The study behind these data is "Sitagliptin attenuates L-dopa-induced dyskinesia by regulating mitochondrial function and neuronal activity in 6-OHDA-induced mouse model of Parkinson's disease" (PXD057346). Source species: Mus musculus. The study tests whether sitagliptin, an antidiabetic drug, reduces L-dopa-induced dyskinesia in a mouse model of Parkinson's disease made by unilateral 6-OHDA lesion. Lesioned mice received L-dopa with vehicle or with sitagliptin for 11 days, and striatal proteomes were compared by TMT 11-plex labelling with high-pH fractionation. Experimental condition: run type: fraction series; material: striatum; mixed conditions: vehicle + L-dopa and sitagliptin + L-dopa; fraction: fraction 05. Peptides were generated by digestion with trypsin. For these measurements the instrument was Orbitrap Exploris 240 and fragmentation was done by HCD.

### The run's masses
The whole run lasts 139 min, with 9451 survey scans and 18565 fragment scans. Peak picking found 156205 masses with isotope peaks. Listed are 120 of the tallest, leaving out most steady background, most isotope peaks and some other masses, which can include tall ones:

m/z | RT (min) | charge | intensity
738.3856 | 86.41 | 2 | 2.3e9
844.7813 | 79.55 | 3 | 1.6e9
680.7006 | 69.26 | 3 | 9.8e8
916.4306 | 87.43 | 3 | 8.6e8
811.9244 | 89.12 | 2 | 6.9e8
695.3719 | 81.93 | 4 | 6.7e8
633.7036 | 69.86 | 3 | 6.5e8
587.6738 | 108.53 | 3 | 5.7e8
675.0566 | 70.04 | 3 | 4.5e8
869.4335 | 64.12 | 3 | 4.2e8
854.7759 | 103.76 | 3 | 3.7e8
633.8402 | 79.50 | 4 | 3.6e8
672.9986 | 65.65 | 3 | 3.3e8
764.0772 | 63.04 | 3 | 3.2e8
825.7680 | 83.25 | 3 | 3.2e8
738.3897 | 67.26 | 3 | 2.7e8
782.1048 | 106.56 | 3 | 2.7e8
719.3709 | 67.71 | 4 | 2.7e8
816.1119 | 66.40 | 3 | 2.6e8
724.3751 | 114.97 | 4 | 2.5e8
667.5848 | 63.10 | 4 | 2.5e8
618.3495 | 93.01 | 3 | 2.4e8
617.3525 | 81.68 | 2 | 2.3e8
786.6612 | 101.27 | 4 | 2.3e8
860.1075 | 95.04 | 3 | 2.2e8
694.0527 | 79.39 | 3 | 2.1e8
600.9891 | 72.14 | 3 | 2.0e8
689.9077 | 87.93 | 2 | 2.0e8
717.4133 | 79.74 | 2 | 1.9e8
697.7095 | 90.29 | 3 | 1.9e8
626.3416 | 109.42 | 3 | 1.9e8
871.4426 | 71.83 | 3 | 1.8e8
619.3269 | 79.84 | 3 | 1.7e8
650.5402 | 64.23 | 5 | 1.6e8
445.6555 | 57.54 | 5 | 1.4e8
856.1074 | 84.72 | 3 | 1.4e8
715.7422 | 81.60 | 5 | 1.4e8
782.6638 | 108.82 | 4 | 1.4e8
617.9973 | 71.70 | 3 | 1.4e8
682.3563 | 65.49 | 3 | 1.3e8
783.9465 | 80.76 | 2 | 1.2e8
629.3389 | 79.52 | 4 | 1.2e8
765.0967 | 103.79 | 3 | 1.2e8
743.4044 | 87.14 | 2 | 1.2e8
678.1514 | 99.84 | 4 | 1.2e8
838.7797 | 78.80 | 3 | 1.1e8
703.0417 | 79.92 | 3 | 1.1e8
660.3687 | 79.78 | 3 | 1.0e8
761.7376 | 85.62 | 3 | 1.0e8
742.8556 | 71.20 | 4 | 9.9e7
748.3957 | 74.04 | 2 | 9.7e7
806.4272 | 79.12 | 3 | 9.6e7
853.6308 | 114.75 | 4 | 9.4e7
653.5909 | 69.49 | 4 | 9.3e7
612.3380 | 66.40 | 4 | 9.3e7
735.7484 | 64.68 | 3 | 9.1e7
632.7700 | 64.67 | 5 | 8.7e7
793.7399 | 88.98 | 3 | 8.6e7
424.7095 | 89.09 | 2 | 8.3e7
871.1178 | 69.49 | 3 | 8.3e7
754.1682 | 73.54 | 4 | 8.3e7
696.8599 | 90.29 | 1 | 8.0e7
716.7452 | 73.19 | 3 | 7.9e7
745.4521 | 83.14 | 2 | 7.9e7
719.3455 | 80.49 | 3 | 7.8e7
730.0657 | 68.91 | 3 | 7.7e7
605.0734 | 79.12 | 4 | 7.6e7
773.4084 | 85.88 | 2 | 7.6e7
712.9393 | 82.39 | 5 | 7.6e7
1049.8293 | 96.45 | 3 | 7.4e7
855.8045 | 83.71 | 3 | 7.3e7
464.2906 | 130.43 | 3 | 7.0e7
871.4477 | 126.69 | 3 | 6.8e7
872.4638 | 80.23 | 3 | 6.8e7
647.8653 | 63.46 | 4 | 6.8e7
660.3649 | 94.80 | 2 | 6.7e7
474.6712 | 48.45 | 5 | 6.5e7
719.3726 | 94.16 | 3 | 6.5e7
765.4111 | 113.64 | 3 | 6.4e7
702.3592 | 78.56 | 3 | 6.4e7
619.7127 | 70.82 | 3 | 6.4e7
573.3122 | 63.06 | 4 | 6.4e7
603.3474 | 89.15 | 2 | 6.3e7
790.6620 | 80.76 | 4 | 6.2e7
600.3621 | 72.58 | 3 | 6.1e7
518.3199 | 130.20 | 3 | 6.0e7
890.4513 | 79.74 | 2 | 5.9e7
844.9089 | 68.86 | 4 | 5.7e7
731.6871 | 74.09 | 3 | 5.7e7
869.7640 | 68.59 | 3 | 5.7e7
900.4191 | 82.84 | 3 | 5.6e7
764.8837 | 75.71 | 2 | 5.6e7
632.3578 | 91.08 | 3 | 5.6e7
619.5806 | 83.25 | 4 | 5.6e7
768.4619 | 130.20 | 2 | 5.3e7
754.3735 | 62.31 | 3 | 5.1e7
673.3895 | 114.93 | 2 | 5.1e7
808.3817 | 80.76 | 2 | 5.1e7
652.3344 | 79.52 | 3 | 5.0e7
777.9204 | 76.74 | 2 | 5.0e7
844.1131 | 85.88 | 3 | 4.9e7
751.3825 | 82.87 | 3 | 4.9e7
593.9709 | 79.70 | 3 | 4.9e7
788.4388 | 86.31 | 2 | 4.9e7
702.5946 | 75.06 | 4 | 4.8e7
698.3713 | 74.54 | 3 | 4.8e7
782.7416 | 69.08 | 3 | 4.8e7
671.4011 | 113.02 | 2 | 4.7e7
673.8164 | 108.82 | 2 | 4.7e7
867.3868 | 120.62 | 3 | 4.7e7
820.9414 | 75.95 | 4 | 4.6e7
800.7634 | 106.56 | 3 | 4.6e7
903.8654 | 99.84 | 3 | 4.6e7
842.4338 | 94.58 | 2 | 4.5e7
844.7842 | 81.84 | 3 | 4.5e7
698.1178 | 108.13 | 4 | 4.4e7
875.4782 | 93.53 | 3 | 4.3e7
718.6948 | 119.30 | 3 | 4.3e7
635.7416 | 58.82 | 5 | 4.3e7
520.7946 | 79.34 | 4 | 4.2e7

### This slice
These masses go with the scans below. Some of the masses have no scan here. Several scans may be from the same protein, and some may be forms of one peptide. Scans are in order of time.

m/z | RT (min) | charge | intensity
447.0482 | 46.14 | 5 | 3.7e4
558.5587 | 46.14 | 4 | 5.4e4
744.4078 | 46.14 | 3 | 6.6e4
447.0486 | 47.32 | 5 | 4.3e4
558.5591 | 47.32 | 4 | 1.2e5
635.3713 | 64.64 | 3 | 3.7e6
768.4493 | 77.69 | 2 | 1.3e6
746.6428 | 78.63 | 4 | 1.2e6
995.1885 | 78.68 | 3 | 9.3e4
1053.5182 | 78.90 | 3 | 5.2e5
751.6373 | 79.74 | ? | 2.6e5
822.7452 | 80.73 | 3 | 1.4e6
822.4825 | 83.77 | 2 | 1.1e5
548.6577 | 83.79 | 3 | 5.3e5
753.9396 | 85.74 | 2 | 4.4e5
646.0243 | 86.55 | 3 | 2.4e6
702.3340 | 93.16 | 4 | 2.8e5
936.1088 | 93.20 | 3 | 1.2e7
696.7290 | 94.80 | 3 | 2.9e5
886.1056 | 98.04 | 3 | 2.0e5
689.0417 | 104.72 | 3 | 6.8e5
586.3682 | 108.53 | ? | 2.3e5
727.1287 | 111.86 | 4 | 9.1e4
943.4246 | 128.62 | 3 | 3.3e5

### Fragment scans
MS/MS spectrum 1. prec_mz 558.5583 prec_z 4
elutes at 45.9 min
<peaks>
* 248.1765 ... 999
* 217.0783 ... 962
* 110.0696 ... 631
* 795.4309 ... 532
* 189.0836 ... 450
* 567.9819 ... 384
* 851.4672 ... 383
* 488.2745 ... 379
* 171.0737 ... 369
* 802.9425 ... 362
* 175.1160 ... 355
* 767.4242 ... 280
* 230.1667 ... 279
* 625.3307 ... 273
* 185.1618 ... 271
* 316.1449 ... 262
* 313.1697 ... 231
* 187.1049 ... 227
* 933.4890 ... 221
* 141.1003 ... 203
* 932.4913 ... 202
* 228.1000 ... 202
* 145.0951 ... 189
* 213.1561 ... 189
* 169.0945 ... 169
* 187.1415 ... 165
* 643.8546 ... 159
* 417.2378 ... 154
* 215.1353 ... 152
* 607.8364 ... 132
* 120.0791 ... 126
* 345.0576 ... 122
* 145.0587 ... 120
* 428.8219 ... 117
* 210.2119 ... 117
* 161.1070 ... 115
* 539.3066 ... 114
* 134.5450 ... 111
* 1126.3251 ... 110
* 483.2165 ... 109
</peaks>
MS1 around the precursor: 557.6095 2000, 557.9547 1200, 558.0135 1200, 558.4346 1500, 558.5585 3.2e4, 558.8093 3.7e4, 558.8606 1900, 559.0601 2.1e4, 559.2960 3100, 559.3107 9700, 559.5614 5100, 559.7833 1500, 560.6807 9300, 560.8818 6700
Putative peptide: (+229.16)-TDVLTPAGTTIHGLHALER
Posterior probability: 90%
Source protein: Pyrroline-5-carboxylate reductase 3 (Pycr3, Q9DCC4)
Annotated peaks:
- 110.0696: immonium H
- 795.4309: y7
- 488.2745: y4
- 175.1160: y1
- 230.1667: cleaved tag
- 625.3307: y5
- 313.1697: y5++
- 933.4890: y8 isotope
- 932.4913: y8
- 417.2378: y3

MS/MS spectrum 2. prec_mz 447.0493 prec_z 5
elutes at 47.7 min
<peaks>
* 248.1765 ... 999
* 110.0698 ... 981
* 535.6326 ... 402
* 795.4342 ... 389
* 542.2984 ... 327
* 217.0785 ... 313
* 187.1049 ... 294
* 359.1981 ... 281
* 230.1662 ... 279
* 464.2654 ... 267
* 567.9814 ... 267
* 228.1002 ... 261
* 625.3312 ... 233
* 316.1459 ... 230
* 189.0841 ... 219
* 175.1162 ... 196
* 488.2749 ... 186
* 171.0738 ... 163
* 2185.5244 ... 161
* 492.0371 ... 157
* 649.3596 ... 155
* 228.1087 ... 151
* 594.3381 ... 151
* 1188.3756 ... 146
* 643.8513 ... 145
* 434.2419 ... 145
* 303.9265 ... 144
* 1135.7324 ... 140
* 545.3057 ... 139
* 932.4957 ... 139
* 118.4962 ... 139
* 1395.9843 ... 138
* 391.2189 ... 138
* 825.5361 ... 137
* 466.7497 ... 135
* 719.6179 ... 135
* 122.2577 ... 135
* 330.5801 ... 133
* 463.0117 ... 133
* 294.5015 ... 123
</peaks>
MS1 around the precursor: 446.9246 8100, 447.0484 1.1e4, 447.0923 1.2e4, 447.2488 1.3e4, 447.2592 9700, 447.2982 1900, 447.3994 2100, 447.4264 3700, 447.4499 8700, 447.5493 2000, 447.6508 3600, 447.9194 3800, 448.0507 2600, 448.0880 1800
The same neutral mass as scan 1, in a different charge state, but 2 min later. Recurring here: that scan's y1, y4, y5, y7 and y8.
Putative peptide: (+229.16)-TDVLTPAGTTIHGLHALER
Posterior probability: 90%
Source protein: Pyrroline-5-carboxylate reductase 3 (Pycr3, Q9DCC4)
Annotated peaks:
- 110.0698: immonium H
- 795.4342: y7
- 230.1662: cleaved tag
- 625.3312: y5
- 175.1162: y1
- 488.2749: y4
- 545.3057: b3
- 932.4957: y8
- 466.7497: y8++

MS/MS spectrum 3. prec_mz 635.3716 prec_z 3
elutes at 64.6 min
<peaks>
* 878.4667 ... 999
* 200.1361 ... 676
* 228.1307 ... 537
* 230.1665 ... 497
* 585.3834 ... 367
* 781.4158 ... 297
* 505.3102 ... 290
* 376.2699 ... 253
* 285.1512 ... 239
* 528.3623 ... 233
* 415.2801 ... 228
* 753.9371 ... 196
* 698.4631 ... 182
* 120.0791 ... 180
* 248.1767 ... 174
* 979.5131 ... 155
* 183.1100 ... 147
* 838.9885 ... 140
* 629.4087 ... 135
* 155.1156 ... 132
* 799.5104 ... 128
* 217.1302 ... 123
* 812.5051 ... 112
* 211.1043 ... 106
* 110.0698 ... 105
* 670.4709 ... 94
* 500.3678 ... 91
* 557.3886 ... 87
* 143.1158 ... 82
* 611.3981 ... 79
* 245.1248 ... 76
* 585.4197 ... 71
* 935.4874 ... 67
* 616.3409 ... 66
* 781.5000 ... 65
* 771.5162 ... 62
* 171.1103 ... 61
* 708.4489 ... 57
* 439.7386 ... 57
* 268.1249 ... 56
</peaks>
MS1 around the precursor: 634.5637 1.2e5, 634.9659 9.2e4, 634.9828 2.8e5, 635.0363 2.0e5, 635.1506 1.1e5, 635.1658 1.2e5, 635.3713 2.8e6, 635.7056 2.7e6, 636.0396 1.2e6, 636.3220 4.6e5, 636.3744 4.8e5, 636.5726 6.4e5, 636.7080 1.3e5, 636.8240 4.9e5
Putative peptide: NLGIGK(+229.16)ITPFEEK(+229.16)
Posterior probability: 99%
Source protein: Malate dehydrogenase, mitochondrial (Mdh2, P08249)
Annotated peaks:
- 878.4667: y5
- 200.1361: a2
- 228.1307: b2
- 230.1665: cleaved tag
- 585.3834: int. GIGK(+229.16)
- 781.4158: y4
- 505.3102: y2
- 376.2699: y1
- 285.1512: b3
- 528.3623: int. IGK(+229.16)
- 415.2801: int. GK(+229.16)
- 753.9371: y9++
- 120.0791: immonium F
- 979.5131: y6
- 838.9885: y11++
- 629.4087: int. GK(+229.16)IT
- 217.1302: int. PF-CO
- 812.5051: b6
- 211.1043: b2-NH3
- 143.1158: int. LG-CO
- 245.1248: int. PF
- 616.3409: y3-H2O
- 171.1103: int. LG
- 439.7386: y5++
- 268.1249: b3-NH3

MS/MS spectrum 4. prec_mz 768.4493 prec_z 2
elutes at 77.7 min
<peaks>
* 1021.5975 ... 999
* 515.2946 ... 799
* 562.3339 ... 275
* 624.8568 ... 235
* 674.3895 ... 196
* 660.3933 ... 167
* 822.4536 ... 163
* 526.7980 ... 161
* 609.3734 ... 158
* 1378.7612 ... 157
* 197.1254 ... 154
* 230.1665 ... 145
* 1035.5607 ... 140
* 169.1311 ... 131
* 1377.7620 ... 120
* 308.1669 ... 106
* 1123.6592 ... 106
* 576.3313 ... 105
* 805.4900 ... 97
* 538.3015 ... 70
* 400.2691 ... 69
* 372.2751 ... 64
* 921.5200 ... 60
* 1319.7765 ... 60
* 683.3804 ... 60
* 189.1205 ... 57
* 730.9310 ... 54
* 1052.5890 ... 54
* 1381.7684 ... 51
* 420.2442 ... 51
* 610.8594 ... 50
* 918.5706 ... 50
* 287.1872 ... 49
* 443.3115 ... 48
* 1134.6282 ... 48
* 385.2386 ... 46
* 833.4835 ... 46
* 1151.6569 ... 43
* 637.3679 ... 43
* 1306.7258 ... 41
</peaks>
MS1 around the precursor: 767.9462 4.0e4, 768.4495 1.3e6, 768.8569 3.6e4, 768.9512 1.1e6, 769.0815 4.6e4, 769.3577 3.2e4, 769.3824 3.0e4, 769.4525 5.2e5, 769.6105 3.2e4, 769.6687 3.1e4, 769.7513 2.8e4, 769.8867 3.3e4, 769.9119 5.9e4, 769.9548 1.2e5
Putative peptide: (+229.16)-GLDPARVNVPVIG
Posterior probability: 99%
Source protein: Malate dehydrogenase, mitochondrial (Mdh2, P08249)
Annotated peaks:
- 1021.5975: y10
- 515.2946: b3
- 624.8568: b10++
- 674.3895: b11++
- 822.4536: b6-NH3
- 526.7980: b8++
- 197.1254: int. VP
- 230.1665: cleaved tag
- 1035.5607: b8-NH3
- 169.1311: int. VP-CO
- 1123.6592: a9
- 576.3313: b9++
- 538.3015: int. PARVN
- 400.2691: b2
- 372.2751: a2
- 921.5200: b7-NH3
- 683.3804: b5
- 189.1205: y2
- 730.9310: b12++
- 1052.5890: b8
- 420.2442: b6++
- 287.1872: b1
- 1134.6282: b9-NH3
- 385.2386: y4
- 1151.6569: b9
- 637.3679: int. PARVNV

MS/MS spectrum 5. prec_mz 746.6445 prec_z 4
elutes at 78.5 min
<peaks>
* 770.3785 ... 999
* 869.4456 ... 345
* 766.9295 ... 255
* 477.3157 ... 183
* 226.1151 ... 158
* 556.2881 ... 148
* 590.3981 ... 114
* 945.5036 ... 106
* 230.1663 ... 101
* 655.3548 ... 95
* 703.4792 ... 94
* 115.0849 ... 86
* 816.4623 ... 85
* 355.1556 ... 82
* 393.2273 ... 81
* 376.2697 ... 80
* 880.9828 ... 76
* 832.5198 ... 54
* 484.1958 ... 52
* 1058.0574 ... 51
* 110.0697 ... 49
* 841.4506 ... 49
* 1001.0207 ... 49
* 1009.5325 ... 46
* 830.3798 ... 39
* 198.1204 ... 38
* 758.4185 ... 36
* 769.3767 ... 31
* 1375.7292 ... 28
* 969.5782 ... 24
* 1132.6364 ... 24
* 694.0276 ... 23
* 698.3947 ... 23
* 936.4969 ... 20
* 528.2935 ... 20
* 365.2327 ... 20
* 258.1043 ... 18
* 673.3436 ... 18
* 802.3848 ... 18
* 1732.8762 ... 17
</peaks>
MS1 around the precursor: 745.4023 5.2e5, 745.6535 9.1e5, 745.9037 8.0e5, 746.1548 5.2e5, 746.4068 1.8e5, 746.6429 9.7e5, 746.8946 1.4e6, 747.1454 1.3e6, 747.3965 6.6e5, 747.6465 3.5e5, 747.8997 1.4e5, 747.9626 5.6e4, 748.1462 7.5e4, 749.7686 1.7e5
Putative peptide: (+229.16)-YYVDVPQEEVPFRYHELITK(+229.16)
Posterior probability: 99%
Source protein: Tubulin-specific chaperone cofactor E-like protein (Tbcel, Q8C5W3)
Annotated peaks:
- 770.3785: b4
- 869.4456: b5
- 766.9295: y10++
- 477.3157: y2
- 226.1151: int. PQ
- 556.2881: b2
- 590.3981: y3
- 945.5036: y13++
- 230.1663: cleaved tag
- 655.3548: b3
- 703.4792: y4
- 816.4623: y11++
- 355.1556: int. PQE
- 393.2273: b1
- 376.2697: y1
- 880.9828: y12++
- 832.5198: y5
- 484.1958: int. PQEE
- 1058.0574: y15++
- 110.0697: immonium H
- 841.4506: a5
- 1001.0207: y14-NH3++
- 1009.5325: y14++
- 830.3798: int. PFRYHE
- 198.1204: int. PQ-CO
- 758.4185: y10-NH3++
- 969.5782: y6
- 1132.6364: y7
- 936.4969: y13-H2O++
- 528.2935: a2
- 365.2327: a1
- 258.1043: int. QE

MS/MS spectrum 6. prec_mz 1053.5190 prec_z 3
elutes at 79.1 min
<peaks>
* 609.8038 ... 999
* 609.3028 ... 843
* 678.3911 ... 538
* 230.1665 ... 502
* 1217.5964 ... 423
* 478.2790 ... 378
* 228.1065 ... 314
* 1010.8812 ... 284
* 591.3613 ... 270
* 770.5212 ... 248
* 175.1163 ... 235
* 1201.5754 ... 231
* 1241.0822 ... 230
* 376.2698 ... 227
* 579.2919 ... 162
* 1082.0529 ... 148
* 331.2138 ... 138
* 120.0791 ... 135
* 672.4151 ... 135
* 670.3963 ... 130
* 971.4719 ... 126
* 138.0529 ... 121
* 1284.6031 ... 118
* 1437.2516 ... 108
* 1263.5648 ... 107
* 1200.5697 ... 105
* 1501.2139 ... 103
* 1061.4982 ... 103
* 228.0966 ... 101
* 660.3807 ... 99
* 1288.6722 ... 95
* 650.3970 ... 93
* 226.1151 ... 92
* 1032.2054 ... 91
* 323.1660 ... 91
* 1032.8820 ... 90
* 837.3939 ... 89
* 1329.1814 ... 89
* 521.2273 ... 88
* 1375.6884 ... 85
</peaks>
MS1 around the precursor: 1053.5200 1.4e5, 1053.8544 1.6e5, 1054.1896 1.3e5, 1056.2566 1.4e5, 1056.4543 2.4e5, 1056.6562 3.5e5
Putative peptide: (+229.16)-TFLSPPQ(+0.98)SEASPVASPDPQRQEWFAR
Posterior probability: 45%
Not ruled out: (+229.16)-TFLSPPQSEASPVASPDPQRQEWFAR at M+1 (confidence 40%)
A deamidated peptide is hard to tell from a heavier isotope of the unmodified one.
Source protein: Family with sequence similarity 184, member A (Fam184a, E9PW83)
Annotated peaks under the best match:
- 609.8038: y9++ isotope
- 609.3028: y9++
- 678.3911: b4
- 230.1665: cleaved tag
- 1217.5964: y9
- 478.2790: b2
- 591.3613: b3
- 175.1163: y1
- 1241.0822: y22++
- 579.2919: y4
- 331.2138: b1
- 120.0791: immonium F
- 971.4719: y17++
- 1284.6031: y23++
- 1200.5697: y9-NH3
- 660.3807: b4-H2O
- 650.3970: a4
- 226.1151: int. PQ
- 1375.6884: b11

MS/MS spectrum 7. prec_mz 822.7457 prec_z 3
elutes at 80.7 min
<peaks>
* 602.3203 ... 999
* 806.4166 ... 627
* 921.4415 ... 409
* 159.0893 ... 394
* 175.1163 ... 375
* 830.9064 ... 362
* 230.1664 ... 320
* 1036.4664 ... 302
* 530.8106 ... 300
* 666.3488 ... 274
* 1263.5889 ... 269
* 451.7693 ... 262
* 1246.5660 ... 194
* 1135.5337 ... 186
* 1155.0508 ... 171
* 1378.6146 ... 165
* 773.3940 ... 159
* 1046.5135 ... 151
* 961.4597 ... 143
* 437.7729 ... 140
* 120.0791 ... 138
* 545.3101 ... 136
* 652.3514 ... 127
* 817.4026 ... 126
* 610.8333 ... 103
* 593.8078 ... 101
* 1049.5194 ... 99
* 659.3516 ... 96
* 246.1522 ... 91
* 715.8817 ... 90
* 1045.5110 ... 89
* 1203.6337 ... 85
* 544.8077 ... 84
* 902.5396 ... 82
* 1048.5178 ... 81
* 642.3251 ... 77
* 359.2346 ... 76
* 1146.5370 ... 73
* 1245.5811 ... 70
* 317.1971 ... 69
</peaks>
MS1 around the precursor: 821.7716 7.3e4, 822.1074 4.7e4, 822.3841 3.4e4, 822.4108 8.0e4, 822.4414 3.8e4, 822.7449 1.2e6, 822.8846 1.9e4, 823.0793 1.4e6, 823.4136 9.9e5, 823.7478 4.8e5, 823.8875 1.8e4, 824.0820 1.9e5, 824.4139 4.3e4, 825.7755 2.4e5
Putative peptide: (+229.16)-SK(+229.16)NNWDQVDDFNWLAR
Posterior probability: 99%
Source protein: Tubulin-specific chaperone C (Tbcc, Q8VCN9)
Annotated peaks:
- 602.3203: b6++
- 806.4166: y6
- 921.4415: y7
- 159.0893: immonium W
- 175.1163: y1
- 830.9064: b10++
- 230.1664: cleaved tag
- 1036.4664: y8
- 666.3488: b7++
- 1263.5889: y10
- 451.7693: b4++
- 1246.5660: y10-NH3
- 1135.5337: y9
- 1378.6146: y11
- 773.3940: b9++
- 961.4597: b12++
- 120.0791: immonium F
- 545.3101: y4
- 593.8078: b6-NH3++
- 659.3516: y5
- 246.1522: y2
- 715.8817: b8++
- 1203.6337: b6
- 544.8077: b5++
- 902.5396: b4
- 642.3251: y5-NH3
- 359.2346: y3
- 1245.5811: y10-H2O
- 317.1971: b1

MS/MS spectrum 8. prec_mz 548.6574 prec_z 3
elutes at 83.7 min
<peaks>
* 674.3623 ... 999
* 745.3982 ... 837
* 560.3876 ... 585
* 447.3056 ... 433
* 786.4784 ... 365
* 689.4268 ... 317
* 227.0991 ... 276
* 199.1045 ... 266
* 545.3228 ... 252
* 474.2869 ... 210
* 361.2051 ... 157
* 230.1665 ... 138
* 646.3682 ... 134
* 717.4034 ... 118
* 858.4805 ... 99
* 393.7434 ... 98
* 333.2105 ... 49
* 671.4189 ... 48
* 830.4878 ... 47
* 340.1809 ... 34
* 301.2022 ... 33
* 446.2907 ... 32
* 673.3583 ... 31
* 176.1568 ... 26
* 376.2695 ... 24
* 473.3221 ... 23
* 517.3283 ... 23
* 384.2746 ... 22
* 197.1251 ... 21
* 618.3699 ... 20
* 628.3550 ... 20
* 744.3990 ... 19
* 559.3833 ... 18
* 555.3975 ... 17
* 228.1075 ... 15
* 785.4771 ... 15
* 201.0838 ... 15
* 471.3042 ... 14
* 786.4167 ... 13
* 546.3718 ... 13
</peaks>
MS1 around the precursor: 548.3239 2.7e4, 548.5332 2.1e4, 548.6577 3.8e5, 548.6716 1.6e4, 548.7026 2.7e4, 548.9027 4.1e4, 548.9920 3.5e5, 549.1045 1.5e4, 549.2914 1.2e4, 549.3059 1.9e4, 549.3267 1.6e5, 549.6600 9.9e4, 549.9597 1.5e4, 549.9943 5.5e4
Putative peptide: (+229.16)-MIAEAIPELK(+229.16)A
Posterior probability: 99%
Source protein: Malate dehydrogenase, mitochondrial (Mdh2, P08249)
Annotated peaks:
- 674.3623: b4
- 745.3982: b5
- 560.3876: y3
- 447.3056: y2
- 786.4784: y5
- 689.4268: y4
- 227.0991: int. PE
- 199.1045: int. PE-CO
- 545.3228: b3
- 474.2869: b2
- 361.2051: b1
- 230.1665: cleaved tag
- 646.3682: a4
- 717.4034: a5
- 858.4805: b6
- 393.7434: y5++
- 333.2105: a1
- 671.4189: y4-H2O
- 830.4878: a6
- 340.1809: int. IPE
- 446.2907: a2
- 517.3283: a3
- 201.0838: int. AE

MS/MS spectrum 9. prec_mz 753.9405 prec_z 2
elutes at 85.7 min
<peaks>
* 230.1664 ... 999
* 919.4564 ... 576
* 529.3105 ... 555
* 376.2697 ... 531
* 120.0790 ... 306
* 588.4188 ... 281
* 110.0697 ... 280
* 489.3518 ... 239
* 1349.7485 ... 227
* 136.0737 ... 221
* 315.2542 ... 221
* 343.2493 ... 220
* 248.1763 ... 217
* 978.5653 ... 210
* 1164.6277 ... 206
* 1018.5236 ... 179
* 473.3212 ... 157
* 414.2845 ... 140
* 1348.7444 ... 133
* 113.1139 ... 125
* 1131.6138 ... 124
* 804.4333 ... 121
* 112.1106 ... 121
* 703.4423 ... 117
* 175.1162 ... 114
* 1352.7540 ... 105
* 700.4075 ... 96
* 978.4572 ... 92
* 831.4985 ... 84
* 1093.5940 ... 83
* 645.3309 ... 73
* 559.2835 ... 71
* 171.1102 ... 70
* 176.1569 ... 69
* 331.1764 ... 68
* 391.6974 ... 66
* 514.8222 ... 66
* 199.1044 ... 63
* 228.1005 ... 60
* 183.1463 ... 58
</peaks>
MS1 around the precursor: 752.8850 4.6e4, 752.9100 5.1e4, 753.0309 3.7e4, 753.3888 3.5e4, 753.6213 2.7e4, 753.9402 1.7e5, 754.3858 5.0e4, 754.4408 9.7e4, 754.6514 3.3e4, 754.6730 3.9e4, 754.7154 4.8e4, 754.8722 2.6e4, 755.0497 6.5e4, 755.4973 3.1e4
Putative peptide: (+229.16)-IADFQDVLK(+229.16)
Posterior probability: 99%
Source protein: TBC1 domain family member 13 (Tbc1d13, Q8R3D1)
Annotated peaks:
- 230.1664: cleaved tag
- 919.4564: b6
- 529.3105: b3
- 376.2697: y1
- 120.0790: immonium F
- 588.4188: y3
- 489.3518: y2
- 315.2542: a1
- 343.2493: b1
- 978.5653: y6
- 1164.6277: y8
- 1018.5236: b7
- 414.2845: b2
- 1131.6138: b8
- 804.4333: b5
- 703.4423: y4
- 831.4985: y5
- 1093.5940: y7

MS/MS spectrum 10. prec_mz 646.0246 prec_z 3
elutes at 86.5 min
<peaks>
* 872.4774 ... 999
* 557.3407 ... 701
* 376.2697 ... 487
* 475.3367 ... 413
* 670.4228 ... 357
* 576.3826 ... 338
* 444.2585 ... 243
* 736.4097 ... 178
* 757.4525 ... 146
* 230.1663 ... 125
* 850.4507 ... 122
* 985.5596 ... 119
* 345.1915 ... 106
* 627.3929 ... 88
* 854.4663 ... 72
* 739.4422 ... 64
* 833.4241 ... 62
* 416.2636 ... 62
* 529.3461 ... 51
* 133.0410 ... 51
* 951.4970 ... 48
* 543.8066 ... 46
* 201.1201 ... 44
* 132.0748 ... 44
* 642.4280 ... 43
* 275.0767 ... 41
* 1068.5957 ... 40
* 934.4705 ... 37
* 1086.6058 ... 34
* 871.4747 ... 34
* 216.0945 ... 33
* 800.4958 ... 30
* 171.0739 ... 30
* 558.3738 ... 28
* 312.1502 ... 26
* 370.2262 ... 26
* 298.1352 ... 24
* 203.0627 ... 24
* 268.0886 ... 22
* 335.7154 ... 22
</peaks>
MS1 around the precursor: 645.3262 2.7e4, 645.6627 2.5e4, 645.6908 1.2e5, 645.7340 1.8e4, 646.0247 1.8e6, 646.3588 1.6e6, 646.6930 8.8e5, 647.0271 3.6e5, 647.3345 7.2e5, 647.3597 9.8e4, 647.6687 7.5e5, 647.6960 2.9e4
Putative peptide: (+229.16)-DVLLSDLTNC(+57.02)TVK(+229.16)
Posterior probability: 99%
Source protein: Tubulin-specific chaperone C (Tbcc, Q8VCN9)
Annotated peaks:
- 872.4774: b6
- 557.3407: b3
- 376.2697: y1
- 475.3367: y2
- 670.4228: b4
- 576.3826: y3
- 444.2585: b2
- 736.4097: y4
- 757.4525: b5
- 230.1663: cleaved tag
- 850.4507: y5
- 985.5596: b7
- 345.1915: b1
- 854.4663: b6-H2O
- 739.4422: b5-H2O
- 833.4241: y5-NH3
- 416.2636: a2
- 529.3461: a3
- 133.0410: immonium C(cam)
- 951.4970: y6
- 201.1201: int. LS
- 642.4280: a4
- 275.0767: int. NC(+57.02)
- 1068.5957: b8-H2O
- 934.4705: y6-NH3
- 1086.6058: b8
- 216.0945: int. TN
- 558.3738: y3-H2O
- 203.0627: int. SD

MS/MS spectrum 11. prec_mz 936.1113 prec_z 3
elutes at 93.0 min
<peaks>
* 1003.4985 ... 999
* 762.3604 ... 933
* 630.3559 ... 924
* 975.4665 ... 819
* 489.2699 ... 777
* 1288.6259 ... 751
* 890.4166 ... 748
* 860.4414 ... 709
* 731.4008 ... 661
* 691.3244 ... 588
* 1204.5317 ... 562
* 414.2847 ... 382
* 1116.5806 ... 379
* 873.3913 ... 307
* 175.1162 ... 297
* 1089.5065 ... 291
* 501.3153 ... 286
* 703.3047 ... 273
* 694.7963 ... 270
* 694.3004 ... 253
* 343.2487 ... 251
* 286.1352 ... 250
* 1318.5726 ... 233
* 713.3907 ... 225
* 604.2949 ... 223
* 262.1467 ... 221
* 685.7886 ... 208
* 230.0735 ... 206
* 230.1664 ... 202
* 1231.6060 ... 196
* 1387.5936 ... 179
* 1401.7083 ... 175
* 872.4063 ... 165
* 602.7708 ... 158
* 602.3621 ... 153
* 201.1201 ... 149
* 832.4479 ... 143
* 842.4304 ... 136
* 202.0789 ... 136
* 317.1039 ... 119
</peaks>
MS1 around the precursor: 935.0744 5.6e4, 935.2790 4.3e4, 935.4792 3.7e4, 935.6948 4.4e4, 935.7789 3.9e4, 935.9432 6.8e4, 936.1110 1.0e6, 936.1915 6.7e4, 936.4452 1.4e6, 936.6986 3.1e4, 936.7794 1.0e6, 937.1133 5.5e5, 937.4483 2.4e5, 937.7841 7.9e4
Putative peptide: (+229.16)-LASETEDNDNSLGDILQASDNLSR
Posterior probability: 99%
Source protein: ADP-ribosylation factor-binding protein GGA3 (Gga3, Q8BMI3)
Annotated peaks:
- 1003.4985: y9
- 762.3604: y7
- 630.3559: b4
- 975.4665: b7
- 489.2699: y4
- 1288.6259: y12
- 890.4166: y8
- 860.4414: b6
- 731.4008: b5
- 691.3244: y6
- 1204.5317: b9
- 414.2847: b2
- 1116.5806: y10
- 873.3913: y8-NH3
- 175.1162: y1
- 1089.5065: b8
- 501.3153: b3
- 343.2487: b1
- 286.1352: int. LGD
- 1318.5726: b10
- 713.3907: b5-H2O
- 604.2949: y5
- 262.1467: y2
- 230.0735: int. DN
- 230.1664: cleaved tag
- 1231.6060: y11
- 1387.5936: b11-H2O
- 1401.7083: y13
- 872.4063: y8-H2O
- 602.3621: a4
- 201.1201: int. SL
- 832.4479: a6
- 842.4304: b6-H2O
- 202.0789: int. NS
- 317.1039: int. DNS

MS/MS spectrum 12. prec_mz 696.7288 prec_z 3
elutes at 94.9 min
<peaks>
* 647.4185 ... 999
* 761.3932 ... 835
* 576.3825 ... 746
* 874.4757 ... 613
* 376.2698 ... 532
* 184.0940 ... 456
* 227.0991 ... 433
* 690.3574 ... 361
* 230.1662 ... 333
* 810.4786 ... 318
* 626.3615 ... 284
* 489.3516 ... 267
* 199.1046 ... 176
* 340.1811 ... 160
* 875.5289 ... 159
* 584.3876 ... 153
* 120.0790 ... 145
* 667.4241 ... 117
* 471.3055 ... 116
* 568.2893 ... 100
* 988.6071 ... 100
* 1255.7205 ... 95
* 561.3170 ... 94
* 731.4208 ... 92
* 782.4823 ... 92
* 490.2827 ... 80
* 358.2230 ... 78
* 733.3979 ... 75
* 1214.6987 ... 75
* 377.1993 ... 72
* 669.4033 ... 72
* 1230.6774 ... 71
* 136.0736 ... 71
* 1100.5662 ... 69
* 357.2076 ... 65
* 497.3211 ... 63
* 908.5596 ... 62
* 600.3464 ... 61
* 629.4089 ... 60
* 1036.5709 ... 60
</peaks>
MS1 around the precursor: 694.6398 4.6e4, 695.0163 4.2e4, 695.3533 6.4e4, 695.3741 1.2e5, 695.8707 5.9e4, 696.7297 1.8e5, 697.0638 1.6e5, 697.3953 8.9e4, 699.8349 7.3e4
Putative peptide: (+229.16)-M(+15.99)IAEAIPELK(+100.02)ASIK(+229.16)
Posterior probability: 90%
Source protein: Malate dehydrogenase, mitochondrial (Mdh2, P08249)
Annotated peaks:
- 647.4185: y4
- 761.3932: b5
- 576.3825: y3
- 874.4757: b6
- 376.2698: y1
- 227.0991: int. PE
- 690.3574: b4
- 230.1662: cleaved tag
- 810.4786: b6-CH4SO
- 626.3615: b4-CH4SO
- 489.3516: y2
- 199.1046: int. PE-CO
- 340.1811: int. IPE
- 875.5289: y5
- 568.2893: int. PELK(+100.02)
- 988.6071: y6
- 561.3170: b3
- 490.2827: b2
- 733.3979: a5
- 1214.6987: y8
- 377.1993: b1
- 1100.5662: b8
- 497.3211: b3-CH4SO
- 629.4089: y4-H2O
- 1036.5709: b8-CH4SO

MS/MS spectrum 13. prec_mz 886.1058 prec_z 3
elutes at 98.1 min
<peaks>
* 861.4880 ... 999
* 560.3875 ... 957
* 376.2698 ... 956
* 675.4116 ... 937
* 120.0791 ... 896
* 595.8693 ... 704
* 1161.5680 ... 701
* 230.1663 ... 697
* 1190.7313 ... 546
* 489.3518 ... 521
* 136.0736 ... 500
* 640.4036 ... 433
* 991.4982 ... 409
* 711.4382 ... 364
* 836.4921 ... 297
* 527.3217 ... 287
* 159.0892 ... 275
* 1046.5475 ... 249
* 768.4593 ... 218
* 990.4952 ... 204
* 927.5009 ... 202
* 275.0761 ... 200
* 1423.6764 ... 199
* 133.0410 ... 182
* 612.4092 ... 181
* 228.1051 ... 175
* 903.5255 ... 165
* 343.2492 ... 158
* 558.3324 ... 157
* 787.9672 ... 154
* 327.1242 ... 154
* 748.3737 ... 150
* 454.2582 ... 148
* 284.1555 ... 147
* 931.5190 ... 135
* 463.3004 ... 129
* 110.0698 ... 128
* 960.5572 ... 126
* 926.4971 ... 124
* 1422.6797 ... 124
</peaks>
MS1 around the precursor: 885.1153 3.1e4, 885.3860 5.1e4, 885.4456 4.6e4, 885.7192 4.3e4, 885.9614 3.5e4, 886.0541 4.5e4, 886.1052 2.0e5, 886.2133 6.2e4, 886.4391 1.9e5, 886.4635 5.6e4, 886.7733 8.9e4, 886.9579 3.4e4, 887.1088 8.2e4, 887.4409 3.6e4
Putative peptide: no confident match

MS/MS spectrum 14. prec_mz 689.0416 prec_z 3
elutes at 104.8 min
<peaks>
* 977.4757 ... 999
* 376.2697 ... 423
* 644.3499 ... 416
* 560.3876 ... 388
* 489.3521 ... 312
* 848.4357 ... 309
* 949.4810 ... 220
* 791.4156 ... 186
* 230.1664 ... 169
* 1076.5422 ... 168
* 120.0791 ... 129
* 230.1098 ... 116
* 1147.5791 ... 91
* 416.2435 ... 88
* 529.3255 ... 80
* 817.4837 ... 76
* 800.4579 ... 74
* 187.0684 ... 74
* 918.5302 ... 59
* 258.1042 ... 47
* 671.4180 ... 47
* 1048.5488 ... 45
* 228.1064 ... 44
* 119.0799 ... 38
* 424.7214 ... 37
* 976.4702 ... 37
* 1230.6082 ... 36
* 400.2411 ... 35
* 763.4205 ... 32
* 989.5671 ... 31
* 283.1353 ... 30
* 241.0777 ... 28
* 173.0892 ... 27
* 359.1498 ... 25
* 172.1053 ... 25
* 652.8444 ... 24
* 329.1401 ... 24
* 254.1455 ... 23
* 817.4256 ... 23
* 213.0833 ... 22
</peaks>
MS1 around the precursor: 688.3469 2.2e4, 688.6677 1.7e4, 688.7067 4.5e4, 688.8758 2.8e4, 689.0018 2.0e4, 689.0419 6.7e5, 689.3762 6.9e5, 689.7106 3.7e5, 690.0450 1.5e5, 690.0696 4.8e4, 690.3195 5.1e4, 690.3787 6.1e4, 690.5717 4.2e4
Putative peptide: (+229.16)-WLDFGEVATQEALK(+229.16)
Posterior probability: 99%
Source protein: Abasic site processing protein HMCES (Hmces, Q8R1M0)
Annotated peaks:
- 977.4757: b6
- 376.2697: y1
- 644.3499: b3
- 560.3876: y3
- 489.3521: y2
- 848.4357: b5
- 949.4810: a6
- 791.4156: b4
- 230.1664: cleaved tag
- 1076.5422: b7
- 120.0791: immonium F
- 230.1098: int. TQ
- 1147.5791: b8
- 416.2435: b1
- 529.3255: b2
- 817.4837: y5
- 800.4579: y5-NH3
- 187.0684: int. GE
- 918.5302: y6
- 258.1042: int. QE
- 671.4180: y4-H2O
- 1048.5488: a7
- 1230.6082: b9-H2O
- 400.2411: y5-H2O++
- 763.4205: a4
- 989.5671: y7
- 173.0892: int. AT
- 359.1498: int. TQE
- 329.1401: int. QEA

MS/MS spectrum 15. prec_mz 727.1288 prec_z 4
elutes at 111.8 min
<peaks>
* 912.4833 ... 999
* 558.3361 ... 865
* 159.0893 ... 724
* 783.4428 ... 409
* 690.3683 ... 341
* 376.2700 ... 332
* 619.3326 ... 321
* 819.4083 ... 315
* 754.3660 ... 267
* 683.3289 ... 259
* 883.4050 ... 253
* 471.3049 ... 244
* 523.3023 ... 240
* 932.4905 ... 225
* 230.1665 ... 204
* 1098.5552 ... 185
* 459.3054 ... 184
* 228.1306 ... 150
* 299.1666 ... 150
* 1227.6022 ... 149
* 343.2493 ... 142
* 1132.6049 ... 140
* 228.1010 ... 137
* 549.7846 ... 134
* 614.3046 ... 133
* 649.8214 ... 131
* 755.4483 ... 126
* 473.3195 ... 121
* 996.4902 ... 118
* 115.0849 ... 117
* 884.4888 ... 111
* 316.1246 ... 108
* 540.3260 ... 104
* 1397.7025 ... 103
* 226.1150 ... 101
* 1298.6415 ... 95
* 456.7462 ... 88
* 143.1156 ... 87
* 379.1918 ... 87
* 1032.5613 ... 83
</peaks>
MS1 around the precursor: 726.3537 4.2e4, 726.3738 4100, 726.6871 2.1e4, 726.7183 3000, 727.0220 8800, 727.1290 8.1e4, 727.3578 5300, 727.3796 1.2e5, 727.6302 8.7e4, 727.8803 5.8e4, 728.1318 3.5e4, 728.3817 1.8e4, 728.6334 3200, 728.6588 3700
Putative peptide: (+229.16)-IQSPQEWEAVQALTVLEAC(+57.02)M(+15.99)K(+229.16)
Posterior probability: 99%
Source protein: ADP-ribosylation factor-binding protein GGA3 (Gga3, Q8BMI3)
Annotated peaks:
- 912.4833: b6
- 558.3361: b3
- 159.0893: immonium W
- 783.4428: b5
- 690.3683: y4-CH4SO
- 376.2700: y1
- 619.3326: y3-CH4SO
- 819.4083: y5-CH4SO
- 754.3660: y4
- 683.3289: y3
- 883.4050: y5
- 471.3049: b2
- 523.3023: y2
- 932.4905: y6-CH4SO
- 230.1665: cleaved tag
- 1098.5552: b7
- 459.3054: y2-CH4SO
- 228.1306: int. VQ
- 299.1666: int. AVQ
- 1227.6022: b8
- 343.2493: b1
- 1132.6049: y8-CH4SO
- 755.4483: a5
- 996.4902: y6
- 884.4888: a6
- 316.1246: int. EW
- 540.3260: b3-H2O
- 1397.7025: b10
- 226.1150: int. PQ
- 1298.6415: b9

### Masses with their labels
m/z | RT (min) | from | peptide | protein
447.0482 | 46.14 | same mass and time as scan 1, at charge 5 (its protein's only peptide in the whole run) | (+229.16)-TDVLTPAGTTIHGLHALER | Pycr3 (rests on one peptide)
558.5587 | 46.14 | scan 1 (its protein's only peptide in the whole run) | (+229.16)-TDVLTPAGTTIHGLHALER | Pycr3 (rests on one peptide)
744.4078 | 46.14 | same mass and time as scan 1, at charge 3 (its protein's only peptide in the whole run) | (+229.16)-TDVLTPAGTTIHGLHALER | Pycr3 (rests on one peptide)
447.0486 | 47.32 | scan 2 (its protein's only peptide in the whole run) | (+229.16)-TDVLTPAGTTIHGLHALER | Pycr3 (rests on one peptide)
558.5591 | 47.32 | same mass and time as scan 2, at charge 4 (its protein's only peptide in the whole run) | (+229.16)-TDVLTPAGTTIHGLHALER | Pycr3 (rests on one peptide)
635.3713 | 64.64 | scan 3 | NLGIGK(+229.16)ITPFEEK(+229.16) | Mdh2
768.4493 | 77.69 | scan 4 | (+229.16)-GLDPARVNVPVIG | Mdh2
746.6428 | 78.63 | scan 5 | (+229.16)-YYVDVPQEEVPFRYHELITK(+229.16) | Tbcel
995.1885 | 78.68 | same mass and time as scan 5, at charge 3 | (+229.16)-YYVDVPQEEVPFRYHELITK(+229.16) | Tbcel
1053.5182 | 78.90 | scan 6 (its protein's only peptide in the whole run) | (+229.16)-TFLSPPQ(+0.98)SEASPVASPDPQRQEWFAR (uncertain) | Fam184a (rests on one peptide)
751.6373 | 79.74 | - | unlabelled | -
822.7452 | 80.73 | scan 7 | (+229.16)-SK(+229.16)NNWDQVDDFNWLAR | Tbcc
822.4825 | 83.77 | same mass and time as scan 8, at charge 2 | (+229.16)-MIAEAIPELK(+229.16)A | Mdh2
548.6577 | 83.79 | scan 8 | (+229.16)-MIAEAIPELK(+229.16)A | Mdh2
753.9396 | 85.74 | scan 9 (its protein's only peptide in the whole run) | (+229.16)-IADFQDVLK(+229.16) | Tbc1d13 (rests on one peptide)
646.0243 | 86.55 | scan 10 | (+229.16)-DVLLSDLTNC(+57.02)TVK(+229.16) | Tbcc
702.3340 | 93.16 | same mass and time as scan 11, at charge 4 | (+229.16)-LASETEDNDNSLGDILQASDNLSR | Gga3
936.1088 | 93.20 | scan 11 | (+229.16)-LASETEDNDNSLGDILQASDNLSR | Gga3
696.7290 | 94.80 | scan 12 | (+229.16)-M(+15.99)IAEAIPELK(+100.02)ASIK(+229.16) | Mdh2
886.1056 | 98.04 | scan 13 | unlabelled | -
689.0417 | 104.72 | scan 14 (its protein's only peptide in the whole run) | (+229.16)-WLDFGEVATQEALK(+229.16) | Hmces (rests on one peptide)
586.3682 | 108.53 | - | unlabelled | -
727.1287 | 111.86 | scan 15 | (+229.16)-IQSPQEWEAVQALTVLEAC(+57.02)M(+15.99)K(+229.16) | Gga3
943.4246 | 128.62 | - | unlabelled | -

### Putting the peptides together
- Scans 3, 4, 8 and 12: 4 peptides of Malate dehydrogenase, mitochondrial (Mdh2, P08249). These scans cover residues 186-198 and 302-328 of its 338 residues.
- Scans 7 and 10: 2 peptides of Tubulin-specific chaperone C (Tbcc, Q8VCN9). These scans cover residues 200-212 and 306-321 of its 341 residues.
- Scans 11 and 15: 2 peptides of ADP-ribosylation factor-binding protein GGA3 (Gga3, Q8BMI3). These scans cover residues 54-74 and 265-288 of its 718 residues.